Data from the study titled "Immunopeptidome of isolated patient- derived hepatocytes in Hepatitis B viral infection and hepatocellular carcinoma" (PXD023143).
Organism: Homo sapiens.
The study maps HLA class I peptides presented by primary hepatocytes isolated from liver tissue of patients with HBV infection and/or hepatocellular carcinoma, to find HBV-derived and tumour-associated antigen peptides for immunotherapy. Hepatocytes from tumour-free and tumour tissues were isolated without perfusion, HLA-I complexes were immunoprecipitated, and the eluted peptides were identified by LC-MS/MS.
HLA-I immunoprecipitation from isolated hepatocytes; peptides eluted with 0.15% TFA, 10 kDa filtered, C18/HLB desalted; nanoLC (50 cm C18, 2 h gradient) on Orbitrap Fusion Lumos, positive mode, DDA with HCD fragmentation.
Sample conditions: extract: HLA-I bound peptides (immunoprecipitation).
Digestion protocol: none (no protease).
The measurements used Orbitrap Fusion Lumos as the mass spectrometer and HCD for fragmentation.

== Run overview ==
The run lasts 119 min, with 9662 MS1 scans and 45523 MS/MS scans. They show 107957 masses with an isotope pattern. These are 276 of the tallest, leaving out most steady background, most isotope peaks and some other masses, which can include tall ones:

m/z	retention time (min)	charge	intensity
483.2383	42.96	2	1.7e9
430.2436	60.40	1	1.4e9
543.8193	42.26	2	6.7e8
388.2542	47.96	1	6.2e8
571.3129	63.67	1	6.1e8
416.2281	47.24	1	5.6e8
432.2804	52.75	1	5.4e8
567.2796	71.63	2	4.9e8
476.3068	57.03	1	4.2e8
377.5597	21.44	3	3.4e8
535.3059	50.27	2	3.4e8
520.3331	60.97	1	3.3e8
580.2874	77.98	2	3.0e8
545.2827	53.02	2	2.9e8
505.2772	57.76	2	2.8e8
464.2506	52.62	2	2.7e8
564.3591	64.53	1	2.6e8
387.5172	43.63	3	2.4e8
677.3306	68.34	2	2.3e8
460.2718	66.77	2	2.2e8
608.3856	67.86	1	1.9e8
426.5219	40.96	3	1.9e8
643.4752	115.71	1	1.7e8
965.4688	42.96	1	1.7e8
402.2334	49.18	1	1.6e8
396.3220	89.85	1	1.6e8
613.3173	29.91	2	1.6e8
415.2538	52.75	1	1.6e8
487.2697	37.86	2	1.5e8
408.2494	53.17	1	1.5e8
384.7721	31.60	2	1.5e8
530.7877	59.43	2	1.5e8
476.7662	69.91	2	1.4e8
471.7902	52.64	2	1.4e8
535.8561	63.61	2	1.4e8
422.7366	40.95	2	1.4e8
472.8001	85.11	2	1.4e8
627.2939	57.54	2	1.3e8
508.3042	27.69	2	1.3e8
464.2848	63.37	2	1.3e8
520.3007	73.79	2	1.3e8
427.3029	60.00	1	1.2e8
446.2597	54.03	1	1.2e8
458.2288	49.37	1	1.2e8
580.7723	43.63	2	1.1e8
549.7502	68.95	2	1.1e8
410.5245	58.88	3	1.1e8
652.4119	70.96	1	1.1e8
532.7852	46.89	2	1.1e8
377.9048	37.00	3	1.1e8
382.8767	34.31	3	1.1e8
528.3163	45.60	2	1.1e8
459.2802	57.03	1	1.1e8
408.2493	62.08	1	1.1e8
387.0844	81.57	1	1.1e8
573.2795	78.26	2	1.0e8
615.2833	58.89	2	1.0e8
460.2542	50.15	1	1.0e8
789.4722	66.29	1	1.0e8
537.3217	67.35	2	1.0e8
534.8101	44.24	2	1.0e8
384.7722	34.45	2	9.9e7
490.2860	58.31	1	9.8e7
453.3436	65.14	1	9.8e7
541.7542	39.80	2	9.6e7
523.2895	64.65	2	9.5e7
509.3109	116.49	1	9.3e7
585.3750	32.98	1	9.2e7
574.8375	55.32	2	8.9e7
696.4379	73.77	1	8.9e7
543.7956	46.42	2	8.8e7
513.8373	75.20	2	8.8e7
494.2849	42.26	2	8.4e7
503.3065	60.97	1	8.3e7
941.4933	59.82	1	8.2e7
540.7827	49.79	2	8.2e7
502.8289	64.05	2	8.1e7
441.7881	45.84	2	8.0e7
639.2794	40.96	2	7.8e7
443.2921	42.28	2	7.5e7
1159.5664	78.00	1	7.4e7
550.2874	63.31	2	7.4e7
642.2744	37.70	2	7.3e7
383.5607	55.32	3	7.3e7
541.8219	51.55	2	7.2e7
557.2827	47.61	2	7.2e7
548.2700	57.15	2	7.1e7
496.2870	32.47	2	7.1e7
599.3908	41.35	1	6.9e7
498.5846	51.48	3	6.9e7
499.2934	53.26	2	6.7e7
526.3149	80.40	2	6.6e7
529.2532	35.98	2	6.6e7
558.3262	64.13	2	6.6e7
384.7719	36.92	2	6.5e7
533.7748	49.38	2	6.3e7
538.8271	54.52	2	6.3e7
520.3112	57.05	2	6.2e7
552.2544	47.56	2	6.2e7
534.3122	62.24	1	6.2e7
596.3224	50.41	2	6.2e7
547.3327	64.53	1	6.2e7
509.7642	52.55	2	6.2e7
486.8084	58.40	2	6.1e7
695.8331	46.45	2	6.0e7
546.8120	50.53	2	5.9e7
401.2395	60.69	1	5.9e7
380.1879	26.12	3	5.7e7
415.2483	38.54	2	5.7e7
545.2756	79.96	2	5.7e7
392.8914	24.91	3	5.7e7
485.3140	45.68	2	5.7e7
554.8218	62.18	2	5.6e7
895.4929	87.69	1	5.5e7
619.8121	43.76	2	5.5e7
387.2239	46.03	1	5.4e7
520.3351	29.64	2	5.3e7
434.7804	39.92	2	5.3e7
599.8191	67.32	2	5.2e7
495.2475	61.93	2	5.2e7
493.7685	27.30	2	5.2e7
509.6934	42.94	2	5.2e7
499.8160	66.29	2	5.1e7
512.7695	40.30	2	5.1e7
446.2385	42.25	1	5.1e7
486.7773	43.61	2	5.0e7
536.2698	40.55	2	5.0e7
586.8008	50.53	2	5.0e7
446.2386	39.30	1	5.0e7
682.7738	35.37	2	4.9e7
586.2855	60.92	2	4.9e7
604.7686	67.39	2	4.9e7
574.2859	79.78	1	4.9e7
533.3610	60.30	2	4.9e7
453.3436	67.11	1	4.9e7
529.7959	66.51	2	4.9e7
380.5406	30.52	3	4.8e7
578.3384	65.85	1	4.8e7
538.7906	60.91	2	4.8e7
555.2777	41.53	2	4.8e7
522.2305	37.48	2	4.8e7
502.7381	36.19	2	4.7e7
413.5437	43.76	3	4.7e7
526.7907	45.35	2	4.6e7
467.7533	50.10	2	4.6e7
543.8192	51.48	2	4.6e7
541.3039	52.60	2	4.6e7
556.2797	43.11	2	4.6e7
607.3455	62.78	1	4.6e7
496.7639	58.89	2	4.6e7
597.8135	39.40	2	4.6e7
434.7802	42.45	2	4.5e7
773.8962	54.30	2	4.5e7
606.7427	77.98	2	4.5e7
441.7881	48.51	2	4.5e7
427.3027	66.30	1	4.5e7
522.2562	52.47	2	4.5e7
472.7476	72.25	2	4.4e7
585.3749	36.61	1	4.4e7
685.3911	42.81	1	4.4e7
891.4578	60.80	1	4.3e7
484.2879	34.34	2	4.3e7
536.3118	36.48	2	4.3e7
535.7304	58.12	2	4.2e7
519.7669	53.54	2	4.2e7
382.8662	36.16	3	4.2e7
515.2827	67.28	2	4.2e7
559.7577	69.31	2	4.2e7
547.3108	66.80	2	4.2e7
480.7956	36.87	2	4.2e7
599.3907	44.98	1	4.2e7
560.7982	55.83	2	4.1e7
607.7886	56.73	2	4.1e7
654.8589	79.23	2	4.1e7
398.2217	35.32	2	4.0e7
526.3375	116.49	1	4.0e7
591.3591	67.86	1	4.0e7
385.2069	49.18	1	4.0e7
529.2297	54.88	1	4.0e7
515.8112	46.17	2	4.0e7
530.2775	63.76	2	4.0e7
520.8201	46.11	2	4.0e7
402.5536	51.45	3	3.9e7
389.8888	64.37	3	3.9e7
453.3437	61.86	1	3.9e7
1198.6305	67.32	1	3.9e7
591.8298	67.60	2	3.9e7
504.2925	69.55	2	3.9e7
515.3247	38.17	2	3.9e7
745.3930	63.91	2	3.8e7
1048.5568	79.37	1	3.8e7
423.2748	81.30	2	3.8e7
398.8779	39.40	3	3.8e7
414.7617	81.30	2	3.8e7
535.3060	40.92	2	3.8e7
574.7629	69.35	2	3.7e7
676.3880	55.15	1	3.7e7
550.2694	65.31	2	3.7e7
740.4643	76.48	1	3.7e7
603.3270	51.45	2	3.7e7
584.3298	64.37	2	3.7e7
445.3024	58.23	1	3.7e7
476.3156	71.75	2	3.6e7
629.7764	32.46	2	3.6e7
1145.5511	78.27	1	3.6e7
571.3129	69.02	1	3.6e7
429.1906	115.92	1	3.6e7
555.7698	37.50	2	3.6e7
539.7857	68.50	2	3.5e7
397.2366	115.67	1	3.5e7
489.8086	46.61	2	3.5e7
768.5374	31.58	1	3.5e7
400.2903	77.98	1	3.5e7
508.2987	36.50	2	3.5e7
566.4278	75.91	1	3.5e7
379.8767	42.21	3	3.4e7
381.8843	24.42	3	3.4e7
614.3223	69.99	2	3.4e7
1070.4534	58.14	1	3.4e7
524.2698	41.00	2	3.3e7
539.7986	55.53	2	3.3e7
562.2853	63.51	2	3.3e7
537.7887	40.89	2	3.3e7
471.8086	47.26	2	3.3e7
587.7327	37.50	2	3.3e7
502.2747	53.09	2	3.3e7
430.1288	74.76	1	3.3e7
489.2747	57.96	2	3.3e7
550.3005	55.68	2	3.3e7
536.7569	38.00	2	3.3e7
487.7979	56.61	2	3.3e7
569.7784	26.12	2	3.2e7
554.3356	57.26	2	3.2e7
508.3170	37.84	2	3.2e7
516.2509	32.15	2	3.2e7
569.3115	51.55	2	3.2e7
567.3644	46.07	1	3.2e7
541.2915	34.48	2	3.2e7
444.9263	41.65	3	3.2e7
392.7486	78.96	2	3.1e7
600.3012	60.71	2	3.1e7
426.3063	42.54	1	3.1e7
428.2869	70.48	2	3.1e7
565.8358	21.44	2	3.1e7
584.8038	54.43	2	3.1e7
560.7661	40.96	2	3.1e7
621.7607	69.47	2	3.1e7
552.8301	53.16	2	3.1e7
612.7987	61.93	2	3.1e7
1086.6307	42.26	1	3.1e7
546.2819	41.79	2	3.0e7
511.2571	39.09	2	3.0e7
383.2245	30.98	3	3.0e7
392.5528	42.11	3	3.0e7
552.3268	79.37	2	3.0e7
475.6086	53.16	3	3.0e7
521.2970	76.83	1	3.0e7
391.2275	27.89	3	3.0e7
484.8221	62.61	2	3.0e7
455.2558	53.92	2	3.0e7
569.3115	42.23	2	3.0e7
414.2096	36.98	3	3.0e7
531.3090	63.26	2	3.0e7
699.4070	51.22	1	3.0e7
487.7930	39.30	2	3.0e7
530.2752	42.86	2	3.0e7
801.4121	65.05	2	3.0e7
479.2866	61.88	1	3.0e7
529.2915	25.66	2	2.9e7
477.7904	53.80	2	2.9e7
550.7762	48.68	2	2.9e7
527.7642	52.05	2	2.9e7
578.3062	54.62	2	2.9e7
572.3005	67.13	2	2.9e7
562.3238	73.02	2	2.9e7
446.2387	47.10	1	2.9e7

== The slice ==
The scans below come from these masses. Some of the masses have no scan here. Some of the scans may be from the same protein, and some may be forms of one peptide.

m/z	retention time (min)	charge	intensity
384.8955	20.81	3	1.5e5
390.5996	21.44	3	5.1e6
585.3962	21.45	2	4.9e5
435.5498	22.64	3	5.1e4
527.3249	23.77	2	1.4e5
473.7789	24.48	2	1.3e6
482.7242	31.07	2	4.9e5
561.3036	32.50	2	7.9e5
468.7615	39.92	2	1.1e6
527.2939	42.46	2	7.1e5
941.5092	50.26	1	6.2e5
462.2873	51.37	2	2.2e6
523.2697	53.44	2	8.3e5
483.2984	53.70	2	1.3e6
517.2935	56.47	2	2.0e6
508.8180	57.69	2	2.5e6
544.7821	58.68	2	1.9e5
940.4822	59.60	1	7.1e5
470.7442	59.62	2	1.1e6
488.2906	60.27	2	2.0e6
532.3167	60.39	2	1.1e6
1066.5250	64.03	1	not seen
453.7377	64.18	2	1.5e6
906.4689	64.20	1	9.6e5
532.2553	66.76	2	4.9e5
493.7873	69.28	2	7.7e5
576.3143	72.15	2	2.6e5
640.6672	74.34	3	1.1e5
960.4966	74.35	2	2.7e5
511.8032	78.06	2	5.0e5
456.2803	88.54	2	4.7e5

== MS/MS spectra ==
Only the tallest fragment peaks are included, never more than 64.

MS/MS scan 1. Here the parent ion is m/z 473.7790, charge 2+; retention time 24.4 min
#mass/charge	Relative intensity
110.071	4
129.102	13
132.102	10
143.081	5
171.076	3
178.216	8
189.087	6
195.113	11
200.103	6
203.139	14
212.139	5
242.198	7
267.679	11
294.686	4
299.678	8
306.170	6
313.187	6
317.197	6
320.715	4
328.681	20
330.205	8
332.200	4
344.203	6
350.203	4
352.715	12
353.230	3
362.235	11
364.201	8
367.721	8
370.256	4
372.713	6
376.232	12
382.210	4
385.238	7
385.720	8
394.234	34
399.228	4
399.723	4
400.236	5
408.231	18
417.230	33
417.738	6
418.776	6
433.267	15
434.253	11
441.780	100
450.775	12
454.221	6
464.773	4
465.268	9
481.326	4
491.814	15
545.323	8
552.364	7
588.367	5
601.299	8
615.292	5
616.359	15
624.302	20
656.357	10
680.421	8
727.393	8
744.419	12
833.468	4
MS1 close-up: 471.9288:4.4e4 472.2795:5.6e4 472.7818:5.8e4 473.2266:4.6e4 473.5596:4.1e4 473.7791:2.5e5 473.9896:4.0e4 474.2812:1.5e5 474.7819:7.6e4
Peak assignments:
| m/z | ion |
|---|---|
| 132.102 | y1 +L |
| 203.139 | y2 +A |
| 417.230 | b3 +RIM[Oxidation] |
| 545.323 | b4 +K |
| 616.359 | b5 +A |
| 744.419 | b6 +Q |
| 372.713 | b6(2+) |
| 408.231 | b7(2+) +A |
| 313.187 | y3-18 |
| 353.230 | b3-64 |
| 481.326 | b4-64 |
| 552.364 | b5-64 |
| 299.678 | b5-18(2+) |
| 680.421 | b6-64 |
| 727.393 | b6-17 |
| 364.201 | b6-17(2+) |
| 399.228 | b7-18(2+) |
| 242.198 | a2 |
| 588.367 | a5 |
| 441.780 | parent-64(2+) |
| 464.773 | parent-18(2+) |
| 465.268 | parent-17(2+) |
Peptide: RIM[Oxidation]KAQAL - secure
From: Heat shock protein HSP 90-alpha (HSP90AA1, P07900) (or a close relative)

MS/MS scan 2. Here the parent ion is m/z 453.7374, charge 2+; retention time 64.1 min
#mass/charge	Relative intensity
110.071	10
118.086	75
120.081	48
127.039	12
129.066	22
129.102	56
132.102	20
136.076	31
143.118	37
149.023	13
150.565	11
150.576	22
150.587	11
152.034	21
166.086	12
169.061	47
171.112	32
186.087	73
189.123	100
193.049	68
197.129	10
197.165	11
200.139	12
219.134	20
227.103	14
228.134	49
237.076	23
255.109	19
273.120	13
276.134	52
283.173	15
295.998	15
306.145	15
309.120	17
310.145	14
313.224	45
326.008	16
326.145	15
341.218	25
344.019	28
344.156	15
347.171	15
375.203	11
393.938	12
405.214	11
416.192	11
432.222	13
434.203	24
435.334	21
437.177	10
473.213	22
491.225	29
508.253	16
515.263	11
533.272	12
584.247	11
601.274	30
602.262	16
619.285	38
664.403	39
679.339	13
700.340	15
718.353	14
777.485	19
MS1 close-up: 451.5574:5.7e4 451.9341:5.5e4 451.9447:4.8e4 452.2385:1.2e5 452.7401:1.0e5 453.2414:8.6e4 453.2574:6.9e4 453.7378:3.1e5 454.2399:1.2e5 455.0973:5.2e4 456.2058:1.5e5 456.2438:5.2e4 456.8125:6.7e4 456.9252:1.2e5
Peak assignments:
| m/z | ion |
|---|---|
| 118.086 | y1 +V |
| 189.123 | y2 +A |
| 186.087 | b2 +GQ |
| 273.120 | b3 +S |
| 344.156 | b4 +A |
| 491.225 | b5 +F |
| 619.285 | b6 +Q |
| 718.353 | b7 +V |
| 171.112 | y2-18 |
| 169.061 | b2-17 |
| 255.109 | b3-18 |
| 326.145 | b4-18 |
| 473.213 | b5-18 |
| 601.274 | b6-18 |
| 602.262 | b6-17 |
| 700.340 | b7-18 |
| 306.145 | int(SAF) |
| 347.171 | int(AFQ) |
| 375.203 | int(FQV) |
| 434.203 | int(QSAF) |
| 120.081 | imm. F |
Peptide: GQSAFQVAV - secure
From: NF-kappa-B inhibitor zeta (NFKBIZ, Q9BYH8)

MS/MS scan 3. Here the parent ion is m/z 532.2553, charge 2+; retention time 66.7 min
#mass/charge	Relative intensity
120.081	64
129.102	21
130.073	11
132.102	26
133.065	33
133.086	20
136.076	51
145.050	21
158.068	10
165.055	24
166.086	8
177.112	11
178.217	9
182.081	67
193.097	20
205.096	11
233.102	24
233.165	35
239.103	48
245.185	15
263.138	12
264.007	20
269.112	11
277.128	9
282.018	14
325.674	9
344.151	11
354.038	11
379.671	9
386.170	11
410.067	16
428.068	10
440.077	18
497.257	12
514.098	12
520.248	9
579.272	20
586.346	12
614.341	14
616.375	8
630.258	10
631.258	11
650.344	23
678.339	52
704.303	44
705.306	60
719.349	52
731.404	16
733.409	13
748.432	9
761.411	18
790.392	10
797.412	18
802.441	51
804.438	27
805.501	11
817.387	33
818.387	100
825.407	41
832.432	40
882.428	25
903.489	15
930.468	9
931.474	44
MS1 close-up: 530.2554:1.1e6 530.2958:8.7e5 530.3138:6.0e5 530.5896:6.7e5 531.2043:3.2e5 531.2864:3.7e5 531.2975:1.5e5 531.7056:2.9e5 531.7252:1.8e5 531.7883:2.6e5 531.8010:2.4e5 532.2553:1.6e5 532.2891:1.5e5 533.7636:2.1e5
Peak assignments:
| m/z | ion |
|---|---|
| 182.081 | y1 +Y |
| 239.103 | y2 +G |
| 386.170 | y3 +F |
| 579.272 | b5 |
| 678.339 | b6 +V |
| 825.407 | b7 +F |
| 882.428 | b8 +G |
| 614.341 | b6-64 |
| 761.411 | b7-64 |
| 650.344 | a6 |
| 797.412 | a7 |
| 120.081 | imm. F |
| 136.076 | imm. Y |
Peptide: ARGM[Oxidation]FVFGY - secure
From: ER degradation-enhancing alpha-mannosidase-like protein 1 (EDEM1, Q92611)

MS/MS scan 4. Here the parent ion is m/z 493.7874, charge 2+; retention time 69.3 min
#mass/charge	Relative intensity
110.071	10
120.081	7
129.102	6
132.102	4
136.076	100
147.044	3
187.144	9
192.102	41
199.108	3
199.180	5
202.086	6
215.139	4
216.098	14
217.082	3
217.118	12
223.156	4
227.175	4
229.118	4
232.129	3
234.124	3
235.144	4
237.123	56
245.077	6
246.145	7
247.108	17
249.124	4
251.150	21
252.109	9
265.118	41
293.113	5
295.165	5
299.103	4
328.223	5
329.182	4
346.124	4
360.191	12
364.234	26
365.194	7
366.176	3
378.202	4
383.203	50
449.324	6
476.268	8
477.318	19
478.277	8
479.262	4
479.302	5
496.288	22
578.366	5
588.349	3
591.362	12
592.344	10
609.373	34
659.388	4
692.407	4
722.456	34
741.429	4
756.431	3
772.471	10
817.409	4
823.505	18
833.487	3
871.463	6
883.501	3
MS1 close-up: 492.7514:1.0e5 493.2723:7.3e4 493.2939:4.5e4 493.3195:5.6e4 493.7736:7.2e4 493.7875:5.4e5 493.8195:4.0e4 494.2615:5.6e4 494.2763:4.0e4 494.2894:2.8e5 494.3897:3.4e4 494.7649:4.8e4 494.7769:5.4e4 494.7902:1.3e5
Peak assignments:
| m/z | ion |
|---|---|
| 132.102 | y1 +I |
| 246.145 | y2 +N |
| 383.203 | y3 +H |
| 496.288 | y4 +L |
| 609.373 | y5 +L |
| 722.456 | y6 +I |
| 823.505 | y7 +T |
| 265.118 | b2 +YT |
| 378.202 | b3 +I |
| 741.429 | b6 +LLH |
| 229.118 | y2-17 |
| 365.194 | y3-18 |
| 366.176 | y3-17 |
| 478.277 | y4-18 |
| 479.262 | y4-17 |
| 592.344 | y5-17 |
| 247.108 | b2-18 |
| 360.191 | b3-18 |
| 237.123 | a2 |
| 187.144 | int(TI-28) |
| 199.180 | int(IL-28) |
| 215.139 | int(TI) |
| 223.156 | int(LH-28) |
| 227.175 | int(IL) |
| 251.150 | int(LH) |
| 252.109 | int(HN) |
| 328.223 | int(TIL) |
| 364.234 | int(LLH) |
| 477.318 | int(ILLH) |
| 110.071 | imm. H |
| 136.076 | imm. Y |
Peptide: YTILLHNI - secure
From: Latexin (LXN, Q9BS40)

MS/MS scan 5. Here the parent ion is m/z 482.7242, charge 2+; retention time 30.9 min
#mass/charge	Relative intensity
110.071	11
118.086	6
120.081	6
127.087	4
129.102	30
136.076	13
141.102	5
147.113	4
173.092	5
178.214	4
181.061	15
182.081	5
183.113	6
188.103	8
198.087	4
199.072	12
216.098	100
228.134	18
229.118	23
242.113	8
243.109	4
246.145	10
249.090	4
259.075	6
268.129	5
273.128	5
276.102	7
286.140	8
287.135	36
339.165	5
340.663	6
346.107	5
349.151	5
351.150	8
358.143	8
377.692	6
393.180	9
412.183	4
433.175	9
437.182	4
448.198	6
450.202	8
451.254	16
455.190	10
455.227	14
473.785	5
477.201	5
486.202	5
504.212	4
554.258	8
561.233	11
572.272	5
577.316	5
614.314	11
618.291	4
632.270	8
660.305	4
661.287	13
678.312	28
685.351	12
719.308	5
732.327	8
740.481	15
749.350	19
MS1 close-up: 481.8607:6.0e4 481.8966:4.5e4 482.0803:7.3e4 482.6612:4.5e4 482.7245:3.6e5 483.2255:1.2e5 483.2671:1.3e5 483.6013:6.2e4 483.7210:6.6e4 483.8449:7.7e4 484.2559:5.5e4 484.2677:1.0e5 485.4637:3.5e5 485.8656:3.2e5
Peak assignments:
| m/z | ion |
|---|---|
| 118.086 | y1 +V |
| 246.145 | y2 +Q |
| 393.180 | y3 +M[Oxidation] |
| 678.312 | y6 +PST |
| 749.350 | y7 +A |
| 216.098 | b2 +SQ |
| 287.135 | b3 +A |
| 572.272 | b6 +PST |
| 719.308 | b7 +M[Oxidation] |
| 228.134 | y2-18 |
| 229.118 | y2-17 |
| 477.201 | y4-17 |
| 614.314 | y6-64 |
| 660.305 | y6-18 |
| 661.287 | y6-17 |
| 685.351 | y7-64 |
| 732.327 | y7-17 |
| 198.087 | b2-18 |
| 199.072 | b2-17 |
| 554.258 | b6-18 |
| 188.103 | a2 |
| 249.090 | int(TM[Oxidation]) |
| 268.129 | int(PST-18) |
| 276.102 | int(M[Oxidation]Q) |
| 286.140 | int(PST) |
| 433.175 | int(PSTM[Oxidation]) |
| 561.233 | int(PSTM[Oxidation]Q) |
Peptide: SQAPSTM[Oxidation]QV - secure
From: Serum response factor (SRF, P11831)

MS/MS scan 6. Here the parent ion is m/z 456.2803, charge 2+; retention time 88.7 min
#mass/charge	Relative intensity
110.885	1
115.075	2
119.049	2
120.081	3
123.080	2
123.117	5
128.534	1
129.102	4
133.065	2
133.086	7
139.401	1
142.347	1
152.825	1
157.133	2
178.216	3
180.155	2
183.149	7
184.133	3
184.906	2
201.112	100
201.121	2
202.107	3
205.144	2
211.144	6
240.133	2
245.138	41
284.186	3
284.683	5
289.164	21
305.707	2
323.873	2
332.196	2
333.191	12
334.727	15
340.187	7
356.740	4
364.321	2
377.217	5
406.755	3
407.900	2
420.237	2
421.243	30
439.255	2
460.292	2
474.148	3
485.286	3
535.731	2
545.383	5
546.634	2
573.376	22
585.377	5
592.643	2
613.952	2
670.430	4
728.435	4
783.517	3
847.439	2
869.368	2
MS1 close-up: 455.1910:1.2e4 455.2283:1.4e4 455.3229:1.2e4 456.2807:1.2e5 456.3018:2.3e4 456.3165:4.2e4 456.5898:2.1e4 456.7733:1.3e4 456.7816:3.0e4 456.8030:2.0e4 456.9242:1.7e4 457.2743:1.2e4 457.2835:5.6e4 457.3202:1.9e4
Peak assignments: nothing assigned
Peptide: no peptide assigned

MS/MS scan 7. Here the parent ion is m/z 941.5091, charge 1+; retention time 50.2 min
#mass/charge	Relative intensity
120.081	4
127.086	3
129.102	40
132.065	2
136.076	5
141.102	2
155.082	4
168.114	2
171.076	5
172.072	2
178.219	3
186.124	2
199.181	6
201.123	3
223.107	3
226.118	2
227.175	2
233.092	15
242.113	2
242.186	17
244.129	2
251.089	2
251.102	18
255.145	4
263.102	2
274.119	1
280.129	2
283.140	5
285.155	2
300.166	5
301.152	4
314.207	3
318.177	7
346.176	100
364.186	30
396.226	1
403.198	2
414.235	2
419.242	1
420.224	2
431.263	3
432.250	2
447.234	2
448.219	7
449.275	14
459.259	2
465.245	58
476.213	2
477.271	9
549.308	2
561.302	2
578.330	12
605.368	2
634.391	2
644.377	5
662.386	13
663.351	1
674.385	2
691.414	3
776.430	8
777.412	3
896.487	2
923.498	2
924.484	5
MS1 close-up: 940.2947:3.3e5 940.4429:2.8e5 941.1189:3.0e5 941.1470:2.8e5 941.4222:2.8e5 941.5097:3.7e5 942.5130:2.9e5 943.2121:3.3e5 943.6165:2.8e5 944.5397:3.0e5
Peak assignments:
| m/z | ion |
|---|---|
| 280.129 | y2 +NF |
| 465.245 | y4 +KG |
| 578.330 | y5 +I |
| 691.414 | y6 +L |
| 251.102 | b2 +YS |
| 364.186 | b3 +L |
| 477.271 | b4 +I |
| 605.368 | b5 +K |
| 662.386 | b6 +G |
| 776.430 | b7 +N |
| 447.234 | y4-18 |
| 448.219 | y4-17 |
| 561.302 | y5-17 |
| 674.385 | y6-17 |
| 459.259 | b4-18 |
| 644.377 | b6-18 |
| 223.107 | a2 |
| 449.275 | a4 |
| 634.391 | a6 |
| 923.498 | parent-18 |
| 924.484 | parent-17 |
| 300.166 | int(KGN) |
| 314.207 | int(SLI) |
| 120.081 | imm. F |
| 136.076 | imm. Y |
Peptide: YSLIKGNF - secure
From: Protein S100-A8 (S100A8, P05109)

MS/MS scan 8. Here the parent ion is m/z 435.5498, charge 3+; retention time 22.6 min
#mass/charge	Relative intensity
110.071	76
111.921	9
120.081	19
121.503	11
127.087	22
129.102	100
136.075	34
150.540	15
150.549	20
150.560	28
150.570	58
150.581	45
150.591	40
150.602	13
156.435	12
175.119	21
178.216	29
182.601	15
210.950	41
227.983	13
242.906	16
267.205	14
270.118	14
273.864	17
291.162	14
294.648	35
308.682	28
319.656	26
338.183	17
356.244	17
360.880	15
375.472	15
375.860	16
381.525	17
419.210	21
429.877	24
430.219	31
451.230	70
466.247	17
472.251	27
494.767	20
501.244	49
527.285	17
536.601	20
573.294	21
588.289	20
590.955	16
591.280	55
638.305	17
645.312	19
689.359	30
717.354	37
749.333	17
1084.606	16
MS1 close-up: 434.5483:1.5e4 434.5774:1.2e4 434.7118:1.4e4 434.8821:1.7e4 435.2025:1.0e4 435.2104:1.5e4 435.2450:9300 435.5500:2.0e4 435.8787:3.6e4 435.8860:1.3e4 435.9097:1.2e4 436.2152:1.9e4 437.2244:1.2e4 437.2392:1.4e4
Peak assignments:
| m/z | ion |
|---|---|
| 175.119 | y1 +R |
| 451.230 | y3 +FE |
| 588.289 | y4 +H |
| 294.648 | y4(2+) |
| 645.312 | y5 +G |
| 472.251 | b4 |
| 573.294 | b5 +T |
| 717.354 | b7 +SG |
| 501.244 | b9(2+) +HF |
| 127.087 | b2-17(2+) |
| 689.359 | a7 |
| 429.877 | parent-17(3+) |
| 110.071 | imm. H |
| 120.081 | imm. F |
Peptide: IRSDTSGHFER - secure
From: Annexin A7 (ANXA7, P20073)

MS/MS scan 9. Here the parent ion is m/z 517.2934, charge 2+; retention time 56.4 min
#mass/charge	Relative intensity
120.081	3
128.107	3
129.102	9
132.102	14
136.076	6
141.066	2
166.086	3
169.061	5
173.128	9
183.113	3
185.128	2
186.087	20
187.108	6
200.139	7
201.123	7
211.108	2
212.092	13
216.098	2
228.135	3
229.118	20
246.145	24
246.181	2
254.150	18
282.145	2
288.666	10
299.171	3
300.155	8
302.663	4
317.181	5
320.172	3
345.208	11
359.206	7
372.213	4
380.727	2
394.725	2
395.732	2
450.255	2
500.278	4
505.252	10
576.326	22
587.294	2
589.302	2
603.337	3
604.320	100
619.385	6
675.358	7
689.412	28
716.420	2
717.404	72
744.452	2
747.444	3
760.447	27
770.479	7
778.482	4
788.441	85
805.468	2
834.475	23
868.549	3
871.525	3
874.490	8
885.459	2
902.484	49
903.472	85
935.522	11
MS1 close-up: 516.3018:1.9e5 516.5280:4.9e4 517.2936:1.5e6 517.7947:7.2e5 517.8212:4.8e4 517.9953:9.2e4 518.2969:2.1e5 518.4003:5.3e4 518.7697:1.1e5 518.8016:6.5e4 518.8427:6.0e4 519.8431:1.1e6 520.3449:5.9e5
Peak assignments:
| m/z | ion |
|---|---|
| 132.102 | y1 +I |
| 246.145 | y2 +N |
| 317.181 | y3 +A |
| 320.172 | b2 +YR |
| 505.252 | b4 +AN |
| 604.320 | b5 +V |
| 302.663 | b5(2+) |
| 717.404 | b6 +I |
| 359.206 | b6(2+) |
| 788.441 | b7 +A |
| 394.725 | b7(2+) |
| 902.484 | b8 +N |
| 228.135 | y2-18 |
| 229.118 | y2-17 |
| 299.171 | y3-18 |
| 300.155 | y3-17 |
| 587.294 | b5-17 |
| 885.459 | b8-17 |
| 576.326 | a5 |
| 689.412 | a6 |
| 760.447 | a7 |
| 874.490 | a8 |
| 185.128 | int(IA) |
| 186.087 | int(AN) |
| 136.076 | imm. Y |
Peptide: YRANVIANI - secure
From: Tumor necrosis factor alpha-induced protein 2 (TNFAIP2, Q03169)

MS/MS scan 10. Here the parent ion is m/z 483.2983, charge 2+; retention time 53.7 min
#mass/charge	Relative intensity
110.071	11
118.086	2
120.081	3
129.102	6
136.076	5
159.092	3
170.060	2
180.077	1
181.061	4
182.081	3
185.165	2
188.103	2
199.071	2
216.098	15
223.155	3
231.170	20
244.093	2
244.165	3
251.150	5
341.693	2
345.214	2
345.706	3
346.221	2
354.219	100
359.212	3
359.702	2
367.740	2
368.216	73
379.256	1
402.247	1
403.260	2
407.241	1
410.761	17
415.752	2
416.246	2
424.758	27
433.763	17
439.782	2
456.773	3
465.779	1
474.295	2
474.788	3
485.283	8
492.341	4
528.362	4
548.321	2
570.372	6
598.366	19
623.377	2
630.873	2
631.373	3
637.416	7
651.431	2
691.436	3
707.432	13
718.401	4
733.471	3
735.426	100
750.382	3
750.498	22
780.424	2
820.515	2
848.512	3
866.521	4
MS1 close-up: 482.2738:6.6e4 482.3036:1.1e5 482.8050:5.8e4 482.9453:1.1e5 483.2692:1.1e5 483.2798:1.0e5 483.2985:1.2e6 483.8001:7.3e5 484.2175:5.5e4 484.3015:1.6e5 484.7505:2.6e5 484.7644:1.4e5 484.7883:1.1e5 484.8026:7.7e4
Peak assignments:
| m/z | ion |
|---|---|
| 118.086 | y1 +V |
| 231.170 | y2 +L |
| 637.416 | y5 +RLH |
| 750.498 | y6 +L |
| 439.782 | y7(2+) +Q |
| 216.098 | b2 +SQ |
| 485.283 | b4 +LR |
| 598.366 | b5 +L |
| 735.426 | b6 +H |
| 368.216 | b6(2+) |
| 848.512 | b7 +L |
| 424.758 | b7(2+) |
| 733.471 | y6-17 |
| 199.071 | b2-17 |
| 718.401 | b6-17 |
| 359.212 | b6-18(2+) |
| 359.702 | b6-17(2+) |
| 415.752 | b7-18(2+) |
| 416.246 | b7-17(2+) |
| 188.103 | a2 |
| 570.372 | a5 |
| 707.432 | a6 |
| 820.515 | a7 |
| 474.295 | parent-18(2+) |
| 474.788 | parent-17(2+) |
| 223.155 | int(LH-28) |
| 251.150 | int(LH) |
| 110.071 | imm. H |
Peptide: SQLRLHLV - secure
From: Basement membrane-specific heparan sulfate proteoglycan core protein (HSPG2, P98160)

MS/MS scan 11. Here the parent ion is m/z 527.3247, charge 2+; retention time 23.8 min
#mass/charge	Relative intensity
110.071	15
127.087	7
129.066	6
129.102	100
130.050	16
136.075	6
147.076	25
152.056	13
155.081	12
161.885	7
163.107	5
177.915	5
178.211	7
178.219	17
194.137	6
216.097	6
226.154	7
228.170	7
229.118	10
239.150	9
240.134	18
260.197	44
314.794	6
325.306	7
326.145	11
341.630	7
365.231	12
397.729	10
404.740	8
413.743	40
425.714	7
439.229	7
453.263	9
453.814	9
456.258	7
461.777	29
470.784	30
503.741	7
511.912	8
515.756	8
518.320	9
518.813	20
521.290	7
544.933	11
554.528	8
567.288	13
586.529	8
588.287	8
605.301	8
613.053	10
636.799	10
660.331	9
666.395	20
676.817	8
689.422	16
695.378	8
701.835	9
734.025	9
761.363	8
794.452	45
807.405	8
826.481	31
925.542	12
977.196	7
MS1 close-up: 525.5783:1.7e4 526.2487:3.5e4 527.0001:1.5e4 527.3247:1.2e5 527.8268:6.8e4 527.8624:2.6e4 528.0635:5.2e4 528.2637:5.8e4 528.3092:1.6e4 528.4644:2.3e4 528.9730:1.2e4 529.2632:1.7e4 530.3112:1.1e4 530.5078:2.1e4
Peak assignments:
| m/z | ion |
|---|---|
| 260.197 | y2 +KI |
| 689.422 | y6 |
| 826.481 | y7 +H |
| 413.743 | y7(2+) |
| 925.542 | y8 +V |
| 228.170 | b2 +KV |
| 365.231 | b3 +H |
| 666.395 | b6 +STI |
| 794.452 | b7 +Q |
| 397.729 | b7(2+) |
| 461.777 | b8(2+) +K |
| 404.740 | y7-18(2+) |
| 453.263 | b8-17(2+) |
| 518.320 | parent-18(2+) |
| 518.813 | parent-17(2+) |
| 326.145 | int(HST) |
| 439.229 | int(HSTI) |
| 110.071 | imm. H |
Peptide: KVHSTIQKI - secure
From: S1 RNA-binding domain-containing protein 1 (SRBD1, Q8N5C6)

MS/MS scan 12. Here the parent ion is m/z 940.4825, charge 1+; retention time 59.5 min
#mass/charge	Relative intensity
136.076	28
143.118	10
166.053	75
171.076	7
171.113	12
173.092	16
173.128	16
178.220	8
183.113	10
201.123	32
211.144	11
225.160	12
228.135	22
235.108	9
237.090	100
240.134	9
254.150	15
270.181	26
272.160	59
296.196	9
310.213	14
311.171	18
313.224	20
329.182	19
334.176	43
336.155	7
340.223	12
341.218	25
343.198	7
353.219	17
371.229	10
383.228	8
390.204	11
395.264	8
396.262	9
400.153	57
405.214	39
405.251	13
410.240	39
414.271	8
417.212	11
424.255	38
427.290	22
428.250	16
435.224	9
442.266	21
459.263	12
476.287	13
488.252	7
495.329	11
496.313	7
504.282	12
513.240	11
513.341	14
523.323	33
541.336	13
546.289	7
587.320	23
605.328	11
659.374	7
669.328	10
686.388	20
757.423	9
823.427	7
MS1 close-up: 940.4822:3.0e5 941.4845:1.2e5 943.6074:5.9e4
Peak assignments:
| m/z | ion |
|---|---|
| 166.053 | y1 +M[Oxidation] |
| 237.090 | y2 +A |
| 400.153 | y3 +Y |
| 513.240 | y4 +L |
| 669.328 | y6 +VG |
| 201.123 | b2 +TV |
| 272.160 | b3 +A |
| 371.229 | b4 +V |
| 428.250 | b5 +G |
| 541.336 | b6 +L |
| 173.092 | y2-64 |
| 336.155 | y3-64 |
| 605.328 | y6-64 |
| 353.219 | b4-18 |
| 410.240 | b5-18 |
| 523.323 | b6-18 |
| 686.388 | b7-18 |
| 757.423 | b8-18 |
| 173.128 | a2 |
| 513.341 | a6 |
| 143.118 | int(VA-28) |
| 171.113 | int(VA) |
| 228.135 | int(AVG) |
| 235.108 | int(YA) |
| 270.181 | int(VAV) |
| 334.176 | int(GLY) |
| 341.218 | int(AVGL) |
| 405.214 | int(GLYA) |
| 136.076 | imm. Y |
Peptide: TVAVGLYAM[Oxidation] - secure
From: Heme oxygenase 1 (HMOX1, P09601)

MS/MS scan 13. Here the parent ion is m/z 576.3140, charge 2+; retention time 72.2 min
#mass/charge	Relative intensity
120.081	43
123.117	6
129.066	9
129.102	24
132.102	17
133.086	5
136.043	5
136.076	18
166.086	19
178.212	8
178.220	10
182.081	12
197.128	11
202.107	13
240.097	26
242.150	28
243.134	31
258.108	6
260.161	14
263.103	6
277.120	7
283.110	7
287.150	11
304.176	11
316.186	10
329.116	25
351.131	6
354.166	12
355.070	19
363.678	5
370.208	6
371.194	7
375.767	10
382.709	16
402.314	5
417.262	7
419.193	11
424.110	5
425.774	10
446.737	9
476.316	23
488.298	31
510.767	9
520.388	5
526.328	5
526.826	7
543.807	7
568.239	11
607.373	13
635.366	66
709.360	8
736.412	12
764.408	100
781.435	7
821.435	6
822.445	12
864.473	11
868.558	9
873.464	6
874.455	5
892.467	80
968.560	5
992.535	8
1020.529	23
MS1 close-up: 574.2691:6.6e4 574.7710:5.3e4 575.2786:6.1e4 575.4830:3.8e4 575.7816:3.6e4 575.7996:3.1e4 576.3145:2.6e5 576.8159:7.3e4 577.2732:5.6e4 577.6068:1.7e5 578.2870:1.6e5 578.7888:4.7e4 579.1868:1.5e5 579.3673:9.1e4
Peak assignments:
| m/z | ion |
|---|---|
| 132.102 | y1 +L |
| 260.161 | y2 +Q |
| 304.176 | b2 +FR |
| 417.262 | b3 +I |
| 488.298 | b4 +A |
| 635.366 | b5 +F |
| 764.408 | b6 +E |
| 382.709 | b6(2+) |
| 892.467 | b7 +Q |
| 446.737 | b7(2+) |
| 1020.529 | b8 +Q |
| 510.767 | b8(2+) |
| 242.150 | y2-18 |
| 243.134 | y2-17 |
| 370.208 | y3-18 |
| 371.194 | y3-17 |
| 287.150 | b2-17 |
| 874.455 | b7-18 |
| 607.373 | a5 |
| 736.412 | a6 |
| 864.473 | a7 |
| 992.535 | a8 |
| 240.097 | int(EQ-18) |
| 258.108 | int(EQ) |
| 277.120 | int(FE) |
| 120.081 | imm. F |
Peptide: FRIAFEQQL - secure
From: Coiled-coil domain-containing protein 125 (CCDC125, Q86Z20)

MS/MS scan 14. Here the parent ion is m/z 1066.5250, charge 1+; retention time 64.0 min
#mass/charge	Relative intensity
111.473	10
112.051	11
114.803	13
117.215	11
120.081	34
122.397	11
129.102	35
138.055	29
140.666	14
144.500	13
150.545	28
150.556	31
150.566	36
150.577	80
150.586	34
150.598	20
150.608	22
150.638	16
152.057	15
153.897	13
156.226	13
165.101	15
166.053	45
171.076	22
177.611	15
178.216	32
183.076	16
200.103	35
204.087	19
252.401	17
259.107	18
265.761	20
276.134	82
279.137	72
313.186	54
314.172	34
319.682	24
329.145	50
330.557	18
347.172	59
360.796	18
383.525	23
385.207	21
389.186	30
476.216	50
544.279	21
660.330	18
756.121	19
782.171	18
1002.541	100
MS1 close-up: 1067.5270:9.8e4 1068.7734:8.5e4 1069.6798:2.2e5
Peak assignments:
| m/z | ion |
|---|---|
| 166.053 | y1 +M[Oxidation] |
| 279.137 | y2 +L |
| 276.134 | b2 +FQ |
| 347.172 | b3 +A |
| 476.216 | b4 +E |
| 660.330 | b6 +IA |
| 389.186 | y3-18 |
| 313.186 | int(IAQ) |
| 314.172 | int(AEI) |
| 329.145 | int(QAE) |
| 385.207 | int(AEIA) |
| 120.081 | imm. F |
Peptide: FQAEIAQLM[Oxidation] - secure
From: Heat shock protein HSP 90-alpha (HSP90AA1, P07900) (or a close relative)

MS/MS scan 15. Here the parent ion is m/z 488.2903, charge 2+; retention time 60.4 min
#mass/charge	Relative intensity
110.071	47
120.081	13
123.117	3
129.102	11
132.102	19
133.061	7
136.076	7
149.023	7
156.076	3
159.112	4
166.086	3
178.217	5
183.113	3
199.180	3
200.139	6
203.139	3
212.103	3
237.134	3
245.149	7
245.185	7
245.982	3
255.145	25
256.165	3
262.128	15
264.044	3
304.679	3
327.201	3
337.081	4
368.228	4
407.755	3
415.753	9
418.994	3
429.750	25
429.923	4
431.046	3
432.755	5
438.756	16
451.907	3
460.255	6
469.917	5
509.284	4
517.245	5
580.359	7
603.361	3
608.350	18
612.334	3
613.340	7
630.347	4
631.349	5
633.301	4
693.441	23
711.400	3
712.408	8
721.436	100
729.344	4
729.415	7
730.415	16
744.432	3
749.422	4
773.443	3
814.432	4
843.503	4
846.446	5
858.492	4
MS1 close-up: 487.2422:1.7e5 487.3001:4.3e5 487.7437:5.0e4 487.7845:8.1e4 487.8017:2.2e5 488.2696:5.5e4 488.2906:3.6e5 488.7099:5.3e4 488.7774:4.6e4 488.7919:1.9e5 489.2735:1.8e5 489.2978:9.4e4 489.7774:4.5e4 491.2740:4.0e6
Peak assignments:
| m/z | ion |
|---|---|
| 255.145 | y2 +HV |
| 368.228 | y3 +L |
| 509.284 | b5 |
| 608.350 | b6 +V |
| 304.679 | b6(2+) |
| 721.436 | b7 +L |
| 858.492 | b8 +H |
| 429.750 | b8(2+) |
| 237.134 | y2-18 |
| 183.113 | a2 |
| 580.359 | a6 |
| 693.441 | a7 |
| 110.071 | imm. H |
Peptide: [Gln->pyro-Glu]-QVARAVLHV - favoured
From: Basement membrane-specific heparan sulfate proteoglycan core protein (HSPG2, P98160), if the peptide is right

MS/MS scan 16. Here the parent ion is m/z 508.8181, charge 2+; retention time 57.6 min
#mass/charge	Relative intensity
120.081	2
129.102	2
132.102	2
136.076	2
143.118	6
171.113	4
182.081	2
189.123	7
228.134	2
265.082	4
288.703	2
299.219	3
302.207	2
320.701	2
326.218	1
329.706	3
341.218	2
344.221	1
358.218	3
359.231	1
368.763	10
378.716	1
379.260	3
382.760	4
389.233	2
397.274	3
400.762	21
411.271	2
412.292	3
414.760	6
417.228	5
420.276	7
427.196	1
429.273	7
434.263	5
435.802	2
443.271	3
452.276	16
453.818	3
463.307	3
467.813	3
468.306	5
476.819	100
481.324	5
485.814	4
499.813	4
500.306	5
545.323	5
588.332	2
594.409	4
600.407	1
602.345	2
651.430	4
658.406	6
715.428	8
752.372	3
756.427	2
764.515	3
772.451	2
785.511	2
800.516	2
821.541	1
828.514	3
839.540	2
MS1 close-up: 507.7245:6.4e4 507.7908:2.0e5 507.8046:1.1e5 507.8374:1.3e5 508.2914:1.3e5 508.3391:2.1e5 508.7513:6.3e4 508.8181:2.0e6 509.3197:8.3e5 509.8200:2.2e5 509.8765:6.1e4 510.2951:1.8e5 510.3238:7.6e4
Peak assignments:
| m/z | ion |
|---|---|
| 132.102 | y1 +I |
| 189.123 | y2 +G |
| 302.207 | y3 +L |
| 359.231 | y4 +G |
| 600.407 | y6 +KL |
| 417.228 | b3 +RM[Oxidation]I |
| 545.323 | b4 +K |
| 658.406 | b5 +L |
| 329.706 | b5(2+) |
| 715.428 | b6 +G |
| 358.218 | b6(2+) |
| 828.514 | b7 +L |
| 414.760 | b7(2+) |
| 443.271 | b8(2+) +G |
| 171.113 | y2-18 |
| 341.218 | y4-18 |
| 481.324 | b4-64 |
| 594.409 | b5-64 |
| 320.701 | b5-18(2+) |
| 651.430 | b6-64 |
| 764.515 | b7-64 |
| 821.541 | b8-64 |
| 434.263 | b8-18(2+) |
| 389.233 | a3 |
| 800.516 | a7 |
| 476.819 | parent-64(2+) |
| 499.813 | parent-18(2+) |
| 500.306 | parent-17(2+) |
| 228.134 | int(GLG) |
| 412.292 | int(IKLG) |
Peptide: RM[Oxidation]IKLGLGI - secure
From: Heat shock protein HSP 90-alpha (HSP90AA1, P07900) (or a close relative)

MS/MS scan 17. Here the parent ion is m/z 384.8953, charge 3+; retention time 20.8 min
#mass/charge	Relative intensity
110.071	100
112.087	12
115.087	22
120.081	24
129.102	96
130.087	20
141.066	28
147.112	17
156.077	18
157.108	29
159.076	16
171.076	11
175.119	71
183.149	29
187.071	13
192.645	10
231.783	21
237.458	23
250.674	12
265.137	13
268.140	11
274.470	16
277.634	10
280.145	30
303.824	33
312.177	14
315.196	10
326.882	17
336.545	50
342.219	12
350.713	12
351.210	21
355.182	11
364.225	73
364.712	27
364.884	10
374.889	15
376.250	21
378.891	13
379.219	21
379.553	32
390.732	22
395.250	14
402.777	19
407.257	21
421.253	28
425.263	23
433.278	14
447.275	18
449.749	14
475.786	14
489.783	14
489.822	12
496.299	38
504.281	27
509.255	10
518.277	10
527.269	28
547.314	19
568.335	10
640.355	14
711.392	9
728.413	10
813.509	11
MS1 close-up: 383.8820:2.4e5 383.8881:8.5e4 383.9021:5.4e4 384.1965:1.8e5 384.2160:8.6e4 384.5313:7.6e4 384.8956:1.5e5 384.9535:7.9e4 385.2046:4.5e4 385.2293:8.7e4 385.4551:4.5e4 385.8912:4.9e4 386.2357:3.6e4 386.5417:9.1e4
Peak assignments:
| m/z | ion |
|---|---|
| 175.119 | y1 +R |
| 312.177 | y2 +H |
| 425.263 | y3 +I |
| 496.299 | y4 +A |
| 157.108 | b2(2+) +RR |
| 728.413 | b7 |
| 364.712 | b7(2+) |
| 421.253 | b8(2+) +I |
| 489.783 | b9(2+) +H |
| 527.269 | b5-17 |
| 640.355 | b6-17 |
| 711.392 | b7-17 |
| 378.891 | parent-18(3+) |
| 379.219 | parent-17(3+) |
| 110.071 | imm. H |
| 112.087 | imm. R-17 |
Peptide: RRSGSLAIHR - secure
From: Zinc finger protein 689 (ZNF689, Q96CS4)

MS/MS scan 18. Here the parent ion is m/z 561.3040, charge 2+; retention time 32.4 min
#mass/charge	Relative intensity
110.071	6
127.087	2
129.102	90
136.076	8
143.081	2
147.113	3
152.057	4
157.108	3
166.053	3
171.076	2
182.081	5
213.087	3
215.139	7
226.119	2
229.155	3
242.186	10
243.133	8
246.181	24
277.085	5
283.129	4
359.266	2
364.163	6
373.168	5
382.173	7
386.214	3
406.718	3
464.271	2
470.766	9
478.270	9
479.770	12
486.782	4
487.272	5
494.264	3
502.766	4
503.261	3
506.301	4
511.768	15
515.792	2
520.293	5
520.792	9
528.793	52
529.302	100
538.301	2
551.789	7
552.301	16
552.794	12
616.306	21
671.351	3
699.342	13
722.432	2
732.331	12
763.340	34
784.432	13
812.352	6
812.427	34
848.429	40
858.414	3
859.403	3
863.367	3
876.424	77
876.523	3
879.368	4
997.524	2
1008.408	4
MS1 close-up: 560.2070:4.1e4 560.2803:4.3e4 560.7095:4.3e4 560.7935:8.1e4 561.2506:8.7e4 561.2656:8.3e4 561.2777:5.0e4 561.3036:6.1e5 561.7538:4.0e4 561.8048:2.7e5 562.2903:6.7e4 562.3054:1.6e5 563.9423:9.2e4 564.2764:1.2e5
Peak assignments:
| m/z | ion |
|---|---|
| 246.181 | y2 +KV |
| 359.266 | y3 +L |
| 506.301 | y4 +M[Oxidation] |
| 386.214 | b3 +RQT |
| 616.306 | b5 +TE |
| 763.340 | b6 +M[Oxidation] |
| 382.173 | b6(2+) |
| 876.424 | b7 +L |
| 502.766 | b8(2+) +K |
| 229.155 | y2-17 |
| 699.342 | b6-64 |
| 373.168 | b6-18(2+) |
| 812.427 | b7-64 |
| 858.414 | b7-18 |
| 859.403 | b7-17 |
| 848.429 | a7 |
| 529.302 | parent-64(2+) |
| 552.301 | parent-18(2+) |
| 552.794 | parent-17(2+) |
Peptide: RQTTEM[Oxidation]LKV - secure
From: RanBP-type and C3HC4-type zinc finger-containing protein 1 (RBCK1, Q9BYM8)

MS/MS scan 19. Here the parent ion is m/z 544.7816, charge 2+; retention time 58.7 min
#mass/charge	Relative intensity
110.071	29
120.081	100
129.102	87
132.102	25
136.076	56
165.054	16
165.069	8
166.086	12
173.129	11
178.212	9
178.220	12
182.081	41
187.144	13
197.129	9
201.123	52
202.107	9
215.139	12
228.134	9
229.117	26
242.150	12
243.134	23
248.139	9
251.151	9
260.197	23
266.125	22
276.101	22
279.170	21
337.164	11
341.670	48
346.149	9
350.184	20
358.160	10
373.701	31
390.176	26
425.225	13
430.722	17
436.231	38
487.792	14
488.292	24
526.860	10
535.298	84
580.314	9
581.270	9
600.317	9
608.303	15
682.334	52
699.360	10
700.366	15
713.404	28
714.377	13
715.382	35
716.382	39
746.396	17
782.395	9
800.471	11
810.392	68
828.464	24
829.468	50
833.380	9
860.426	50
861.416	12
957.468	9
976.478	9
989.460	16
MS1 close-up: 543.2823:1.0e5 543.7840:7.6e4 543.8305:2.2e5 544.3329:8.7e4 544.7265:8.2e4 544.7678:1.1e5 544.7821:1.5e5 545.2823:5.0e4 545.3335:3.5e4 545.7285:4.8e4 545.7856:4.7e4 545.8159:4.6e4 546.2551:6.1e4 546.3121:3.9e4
Peak assignments:
| m/z | ion |
|---|---|
| 132.102 | y1 +I |
| 279.170 | y2 +F |
| 266.125 | b2 +HQ |
| 337.164 | b3 +A |
| 436.231 | b4 +V |
| 535.298 | b5 +V |
| 682.334 | b6 +M[Oxidation] |
| 341.670 | b6(2+) |
| 810.392 | b7 +Q |
| 957.468 | b8 +F |
| 746.396 | b7-64 |
| 782.395 | a7 |
| 110.071 | imm. H |
| 120.081 | imm. F |
Peptide: HQAVVM[Oxidation]QFI - secure
From: Hsp90 co-chaperone Cdc37-like 1 (CDC37L1, Q7L3B6)

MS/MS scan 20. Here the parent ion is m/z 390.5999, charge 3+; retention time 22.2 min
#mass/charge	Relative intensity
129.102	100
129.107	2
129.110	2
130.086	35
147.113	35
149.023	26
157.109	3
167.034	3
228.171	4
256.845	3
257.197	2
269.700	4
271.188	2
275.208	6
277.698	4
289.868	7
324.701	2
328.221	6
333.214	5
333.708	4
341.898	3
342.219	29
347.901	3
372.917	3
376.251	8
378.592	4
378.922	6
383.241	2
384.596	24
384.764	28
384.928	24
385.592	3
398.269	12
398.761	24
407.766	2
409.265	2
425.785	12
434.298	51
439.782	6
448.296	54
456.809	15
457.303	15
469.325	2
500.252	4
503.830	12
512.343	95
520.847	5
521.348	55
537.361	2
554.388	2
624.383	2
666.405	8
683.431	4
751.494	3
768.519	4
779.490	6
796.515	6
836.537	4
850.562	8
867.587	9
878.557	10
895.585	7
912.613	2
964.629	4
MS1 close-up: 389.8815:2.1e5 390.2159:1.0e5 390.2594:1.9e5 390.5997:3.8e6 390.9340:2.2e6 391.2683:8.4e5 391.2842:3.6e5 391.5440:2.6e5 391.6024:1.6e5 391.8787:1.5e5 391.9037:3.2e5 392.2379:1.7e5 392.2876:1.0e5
Peak assignments:
| m/z | ion |
|---|---|
| 147.113 | y1 +K |
| 275.208 | y2 +K |
| 157.109 | b2(2+) +RR |
| 554.388 | b4 +IK |
| 277.698 | b4(2+) |
| 683.431 | b5 +E |
| 342.219 | b5(2+) |
| 796.515 | b6 +I |
| 398.761 | b6(2+) |
| 895.585 | b7 +V |
| 448.296 | b7(2+) |
| 512.343 | b8(2+) +K |
| 129.102 | y1-18 |
| 130.086 | y1-17 |
| 257.197 | y2-18 |
| 409.265 | b3-17 |
| 537.361 | b4-17 |
| 666.405 | b5-17 |
| 333.214 | b5-18(2+) |
| 333.708 | b5-17(2+) |
| 779.490 | b6-17 |
| 878.557 | b7-17 |
| 439.782 | b7-17(2+) |
| 503.830 | b8-17(2+) |
| 768.519 | a6 |
| 867.587 | a7 |
| 384.596 | parent-18(3+) |
| 384.928 | parent-17(3+) |
| 228.171 | int(VK) |
Peptide: RRIKEIVKK - secure
From: Heat shock protein HSP 90-alpha (HSP90AA1, P07900) (or a close relative)

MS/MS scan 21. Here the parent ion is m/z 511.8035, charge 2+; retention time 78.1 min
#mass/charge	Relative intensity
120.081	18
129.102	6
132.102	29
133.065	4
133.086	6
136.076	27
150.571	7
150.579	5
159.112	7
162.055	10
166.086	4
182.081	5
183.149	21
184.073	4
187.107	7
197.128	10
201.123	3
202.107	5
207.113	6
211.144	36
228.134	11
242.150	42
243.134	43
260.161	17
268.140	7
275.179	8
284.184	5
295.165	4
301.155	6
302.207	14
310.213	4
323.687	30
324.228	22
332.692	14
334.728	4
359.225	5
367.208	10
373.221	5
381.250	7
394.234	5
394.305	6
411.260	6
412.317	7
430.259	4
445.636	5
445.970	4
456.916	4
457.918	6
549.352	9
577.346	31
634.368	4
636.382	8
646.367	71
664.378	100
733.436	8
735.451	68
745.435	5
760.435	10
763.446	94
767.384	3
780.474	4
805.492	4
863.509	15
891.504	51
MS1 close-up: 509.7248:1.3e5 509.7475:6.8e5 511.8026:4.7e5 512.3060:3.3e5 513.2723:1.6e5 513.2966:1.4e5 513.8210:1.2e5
Peak assignments:
| m/z | ion |
|---|---|
| 132.102 | y1 +L |
| 260.161 | y2 +Q |
| 359.225 | y3 +V |
| 268.140 | b2 +[Gln->pyro-Glu]-QR |
| 367.208 | b3 +V |
| 577.346 | b5 +PL |
| 664.378 | b6 +S |
| 332.692 | b6(2+) |
| 763.446 | b7 +V |
| 891.504 | b8 +Q |
| 242.150 | y2-18 |
| 243.134 | y2-17 |
| 646.367 | b6-18 |
| 323.687 | b6-18(2+) |
| 745.435 | b7-18 |
| 373.221 | b7-18(2+) |
| 549.352 | a5 |
| 636.382 | a6 |
| 735.451 | a7 |
| 863.509 | a8 |
| 159.112 | int(SV-28) |
| 183.149 | int(PL-28) |
| 187.107 | int(SV) |
| 197.128 | int(VP) |
| 201.123 | int(LS) |
| 211.144 | int(PL) |
| 228.134 | int(VQ) |
| 310.213 | int(VPL) |
Peptide: [Gln->pyro-Glu]-QRVPLSVQL - secure
From: RanBP-type and C3HC4-type zinc finger-containing protein 1 (RBCK1, Q9BYM8)

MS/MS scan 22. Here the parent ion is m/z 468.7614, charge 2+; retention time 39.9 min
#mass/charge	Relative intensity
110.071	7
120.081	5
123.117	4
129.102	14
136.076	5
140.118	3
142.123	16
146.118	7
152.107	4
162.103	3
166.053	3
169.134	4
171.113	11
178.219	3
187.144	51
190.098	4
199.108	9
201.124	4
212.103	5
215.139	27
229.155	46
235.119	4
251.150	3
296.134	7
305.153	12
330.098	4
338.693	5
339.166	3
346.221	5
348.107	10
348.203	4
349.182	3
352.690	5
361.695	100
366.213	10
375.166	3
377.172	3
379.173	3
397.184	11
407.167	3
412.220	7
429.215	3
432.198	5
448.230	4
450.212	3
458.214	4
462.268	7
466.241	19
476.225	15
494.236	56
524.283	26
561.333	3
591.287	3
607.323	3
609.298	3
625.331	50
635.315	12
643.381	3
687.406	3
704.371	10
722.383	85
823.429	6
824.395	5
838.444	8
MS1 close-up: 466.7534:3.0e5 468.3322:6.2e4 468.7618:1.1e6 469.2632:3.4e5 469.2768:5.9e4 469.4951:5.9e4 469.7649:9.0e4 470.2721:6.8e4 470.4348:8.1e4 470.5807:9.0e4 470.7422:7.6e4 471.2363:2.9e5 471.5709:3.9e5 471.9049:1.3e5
Peak assignments:
| m/z | ion |
|---|---|
| 229.155 | y2 +PL |
| 366.213 | y3 +H |
| 524.283 | y5 +GT |
| 625.331 | y6 +T |
| 722.383 | y7 +P |
| 361.695 | y7(2+) |
| 823.429 | y8 +T |
| 412.220 | y8(2+) |
| 215.139 | b2 +IT |
| 348.203 | y3-18 |
| 607.323 | y6-18 |
| 704.371 | y7-18 |
| 352.690 | y7-18(2+) |
| 187.144 | a2 |
| 171.113 | int(TP-28) |
| 199.108 | int(TP) |
| 235.119 | int(HP) |
| 296.134 | int(GTH) |
| 397.184 | int(TGTH) |
| 494.236 | int(PTGTH) |
| 591.287 | int(PTGTHP) |
| 110.071 | imm. H |
Peptide: ITPTGTHPL - probable
From: Progranulin (GRN, P28799)

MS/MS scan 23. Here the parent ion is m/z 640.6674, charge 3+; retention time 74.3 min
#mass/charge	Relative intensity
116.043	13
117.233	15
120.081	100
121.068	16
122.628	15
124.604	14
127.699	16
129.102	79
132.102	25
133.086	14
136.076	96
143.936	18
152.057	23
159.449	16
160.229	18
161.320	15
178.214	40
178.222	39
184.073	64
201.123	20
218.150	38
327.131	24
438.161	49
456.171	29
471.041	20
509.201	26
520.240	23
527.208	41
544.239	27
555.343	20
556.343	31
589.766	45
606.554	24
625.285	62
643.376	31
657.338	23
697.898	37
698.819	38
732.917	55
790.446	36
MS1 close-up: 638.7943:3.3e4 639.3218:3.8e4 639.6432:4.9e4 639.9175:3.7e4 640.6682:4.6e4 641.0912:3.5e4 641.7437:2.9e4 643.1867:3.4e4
Peak assignments:
| m/z | ion |
|---|---|
| 218.150 | y2 +KA |
| 556.343 | y5 +PLQ |
| 643.376 | y6 +S |
| 790.446 | y7 +F |
| 732.917 | y13(2+) |
| 327.131 | b3 +[Gln->pyro-Glu]-QNT |
| 456.171 | b4 +E |
| 527.208 | b5 +A |
| 201.123 | y2-17 |
| 438.161 | b4-18 |
| 509.201 | b5-18 |
| 120.081 | imm. F |
Peptide: [Gln->pyro-Glu]-QNTEALQSKFFSPLQKA - probable
From: 2,4-dienoyl-CoA reductase [(3E)-enoyl-CoA-producing], mitochondrial (DECR1, Q16698)

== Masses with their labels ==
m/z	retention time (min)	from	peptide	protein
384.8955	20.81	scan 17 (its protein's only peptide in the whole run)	RRSGSLAIHR	ZNF689 (rests on one peptide)
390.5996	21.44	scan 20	RRIKEIVKK	HSP90AA1 (or a close relative)
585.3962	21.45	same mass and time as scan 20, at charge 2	RRIKEIVKK	HSP90AA1 (or a close relative)
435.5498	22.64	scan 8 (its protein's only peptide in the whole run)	IRSDTSGHFER	ANXA7 (rests on one peptide)
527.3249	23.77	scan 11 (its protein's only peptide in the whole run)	KVHSTIQKI	SRBD1 (rests on one peptide)
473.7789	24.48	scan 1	RIM[Oxidation]KAQAL	HSP90AA1 (or a close relative)
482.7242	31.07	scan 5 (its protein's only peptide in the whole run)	SQAPSTM[Oxidation]QV	SRF (rests on one peptide)
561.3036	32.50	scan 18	RQTTEM[Oxidation]LKV	RBCK1
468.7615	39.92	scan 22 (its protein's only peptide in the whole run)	ITPTGTHPL	GRN (rests on one peptide)
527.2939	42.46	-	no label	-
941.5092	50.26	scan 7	YSLIKGNF	S100A8
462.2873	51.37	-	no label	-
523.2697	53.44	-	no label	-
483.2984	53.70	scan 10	SQLRLHLV	HSPG2
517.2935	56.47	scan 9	YRANVIANI	TNFAIP2
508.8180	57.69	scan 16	RM[Oxidation]IKLGLGI	HSP90AA1 (or a close relative)
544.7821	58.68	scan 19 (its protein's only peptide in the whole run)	HQAVVM[Oxidation]QFI	CDC37L1 (rests on one peptide)
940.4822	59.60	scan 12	TVAVGLYAM[Oxidation]	HMOX1
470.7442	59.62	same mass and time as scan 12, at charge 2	TVAVGLYAM[Oxidation]	HMOX1
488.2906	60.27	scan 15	[Gln->pyro-Glu]-QVARAVLHV (uncertain)	HSPG2, if the peptide is right
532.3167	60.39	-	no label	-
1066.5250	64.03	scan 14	FQAEIAQLM[Oxidation]	HSP90AA1 (or a close relative)
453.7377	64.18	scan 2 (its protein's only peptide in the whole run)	GQSAFQVAV	NFKBIZ (rests on one peptide)
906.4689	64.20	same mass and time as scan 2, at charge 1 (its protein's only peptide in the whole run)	GQSAFQVAV	NFKBIZ (rests on one peptide)
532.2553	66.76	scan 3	ARGM[Oxidation]FVFGY	EDEM1
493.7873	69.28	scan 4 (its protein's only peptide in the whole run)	YTILLHNI	LXN (rests on one peptide)
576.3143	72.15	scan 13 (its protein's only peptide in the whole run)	FRIAFEQQL	CCDC125 (rests on one peptide)
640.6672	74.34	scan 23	[Gln->pyro-Glu]-QNTEALQSKFFSPLQKA	DECR1
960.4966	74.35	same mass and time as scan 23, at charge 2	[Gln->pyro-Glu]-QNTEALQSKFFSPLQKA	DECR1
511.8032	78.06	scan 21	[Gln->pyro-Glu]-QRVPLSVQL	RBCK1
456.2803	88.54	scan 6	no label	-

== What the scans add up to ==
- Scans 1, 14, 16 and 20: 4 peptides of Heat shock protein HSP 90-alpha (HSP90AA1, P07900). These scans cover residues 22-30, 201-209, 612-619 and 690-698 of its 732 residues. Each could also come from a close relative.
- Scans 18 and 21: 2 peptides of RanBP-type and C3HC4-type zinc finger-containing protein 1 (RBCK1, Q9BYM8). These scans cover residues 37-45 and 429-437 of its 510 residues.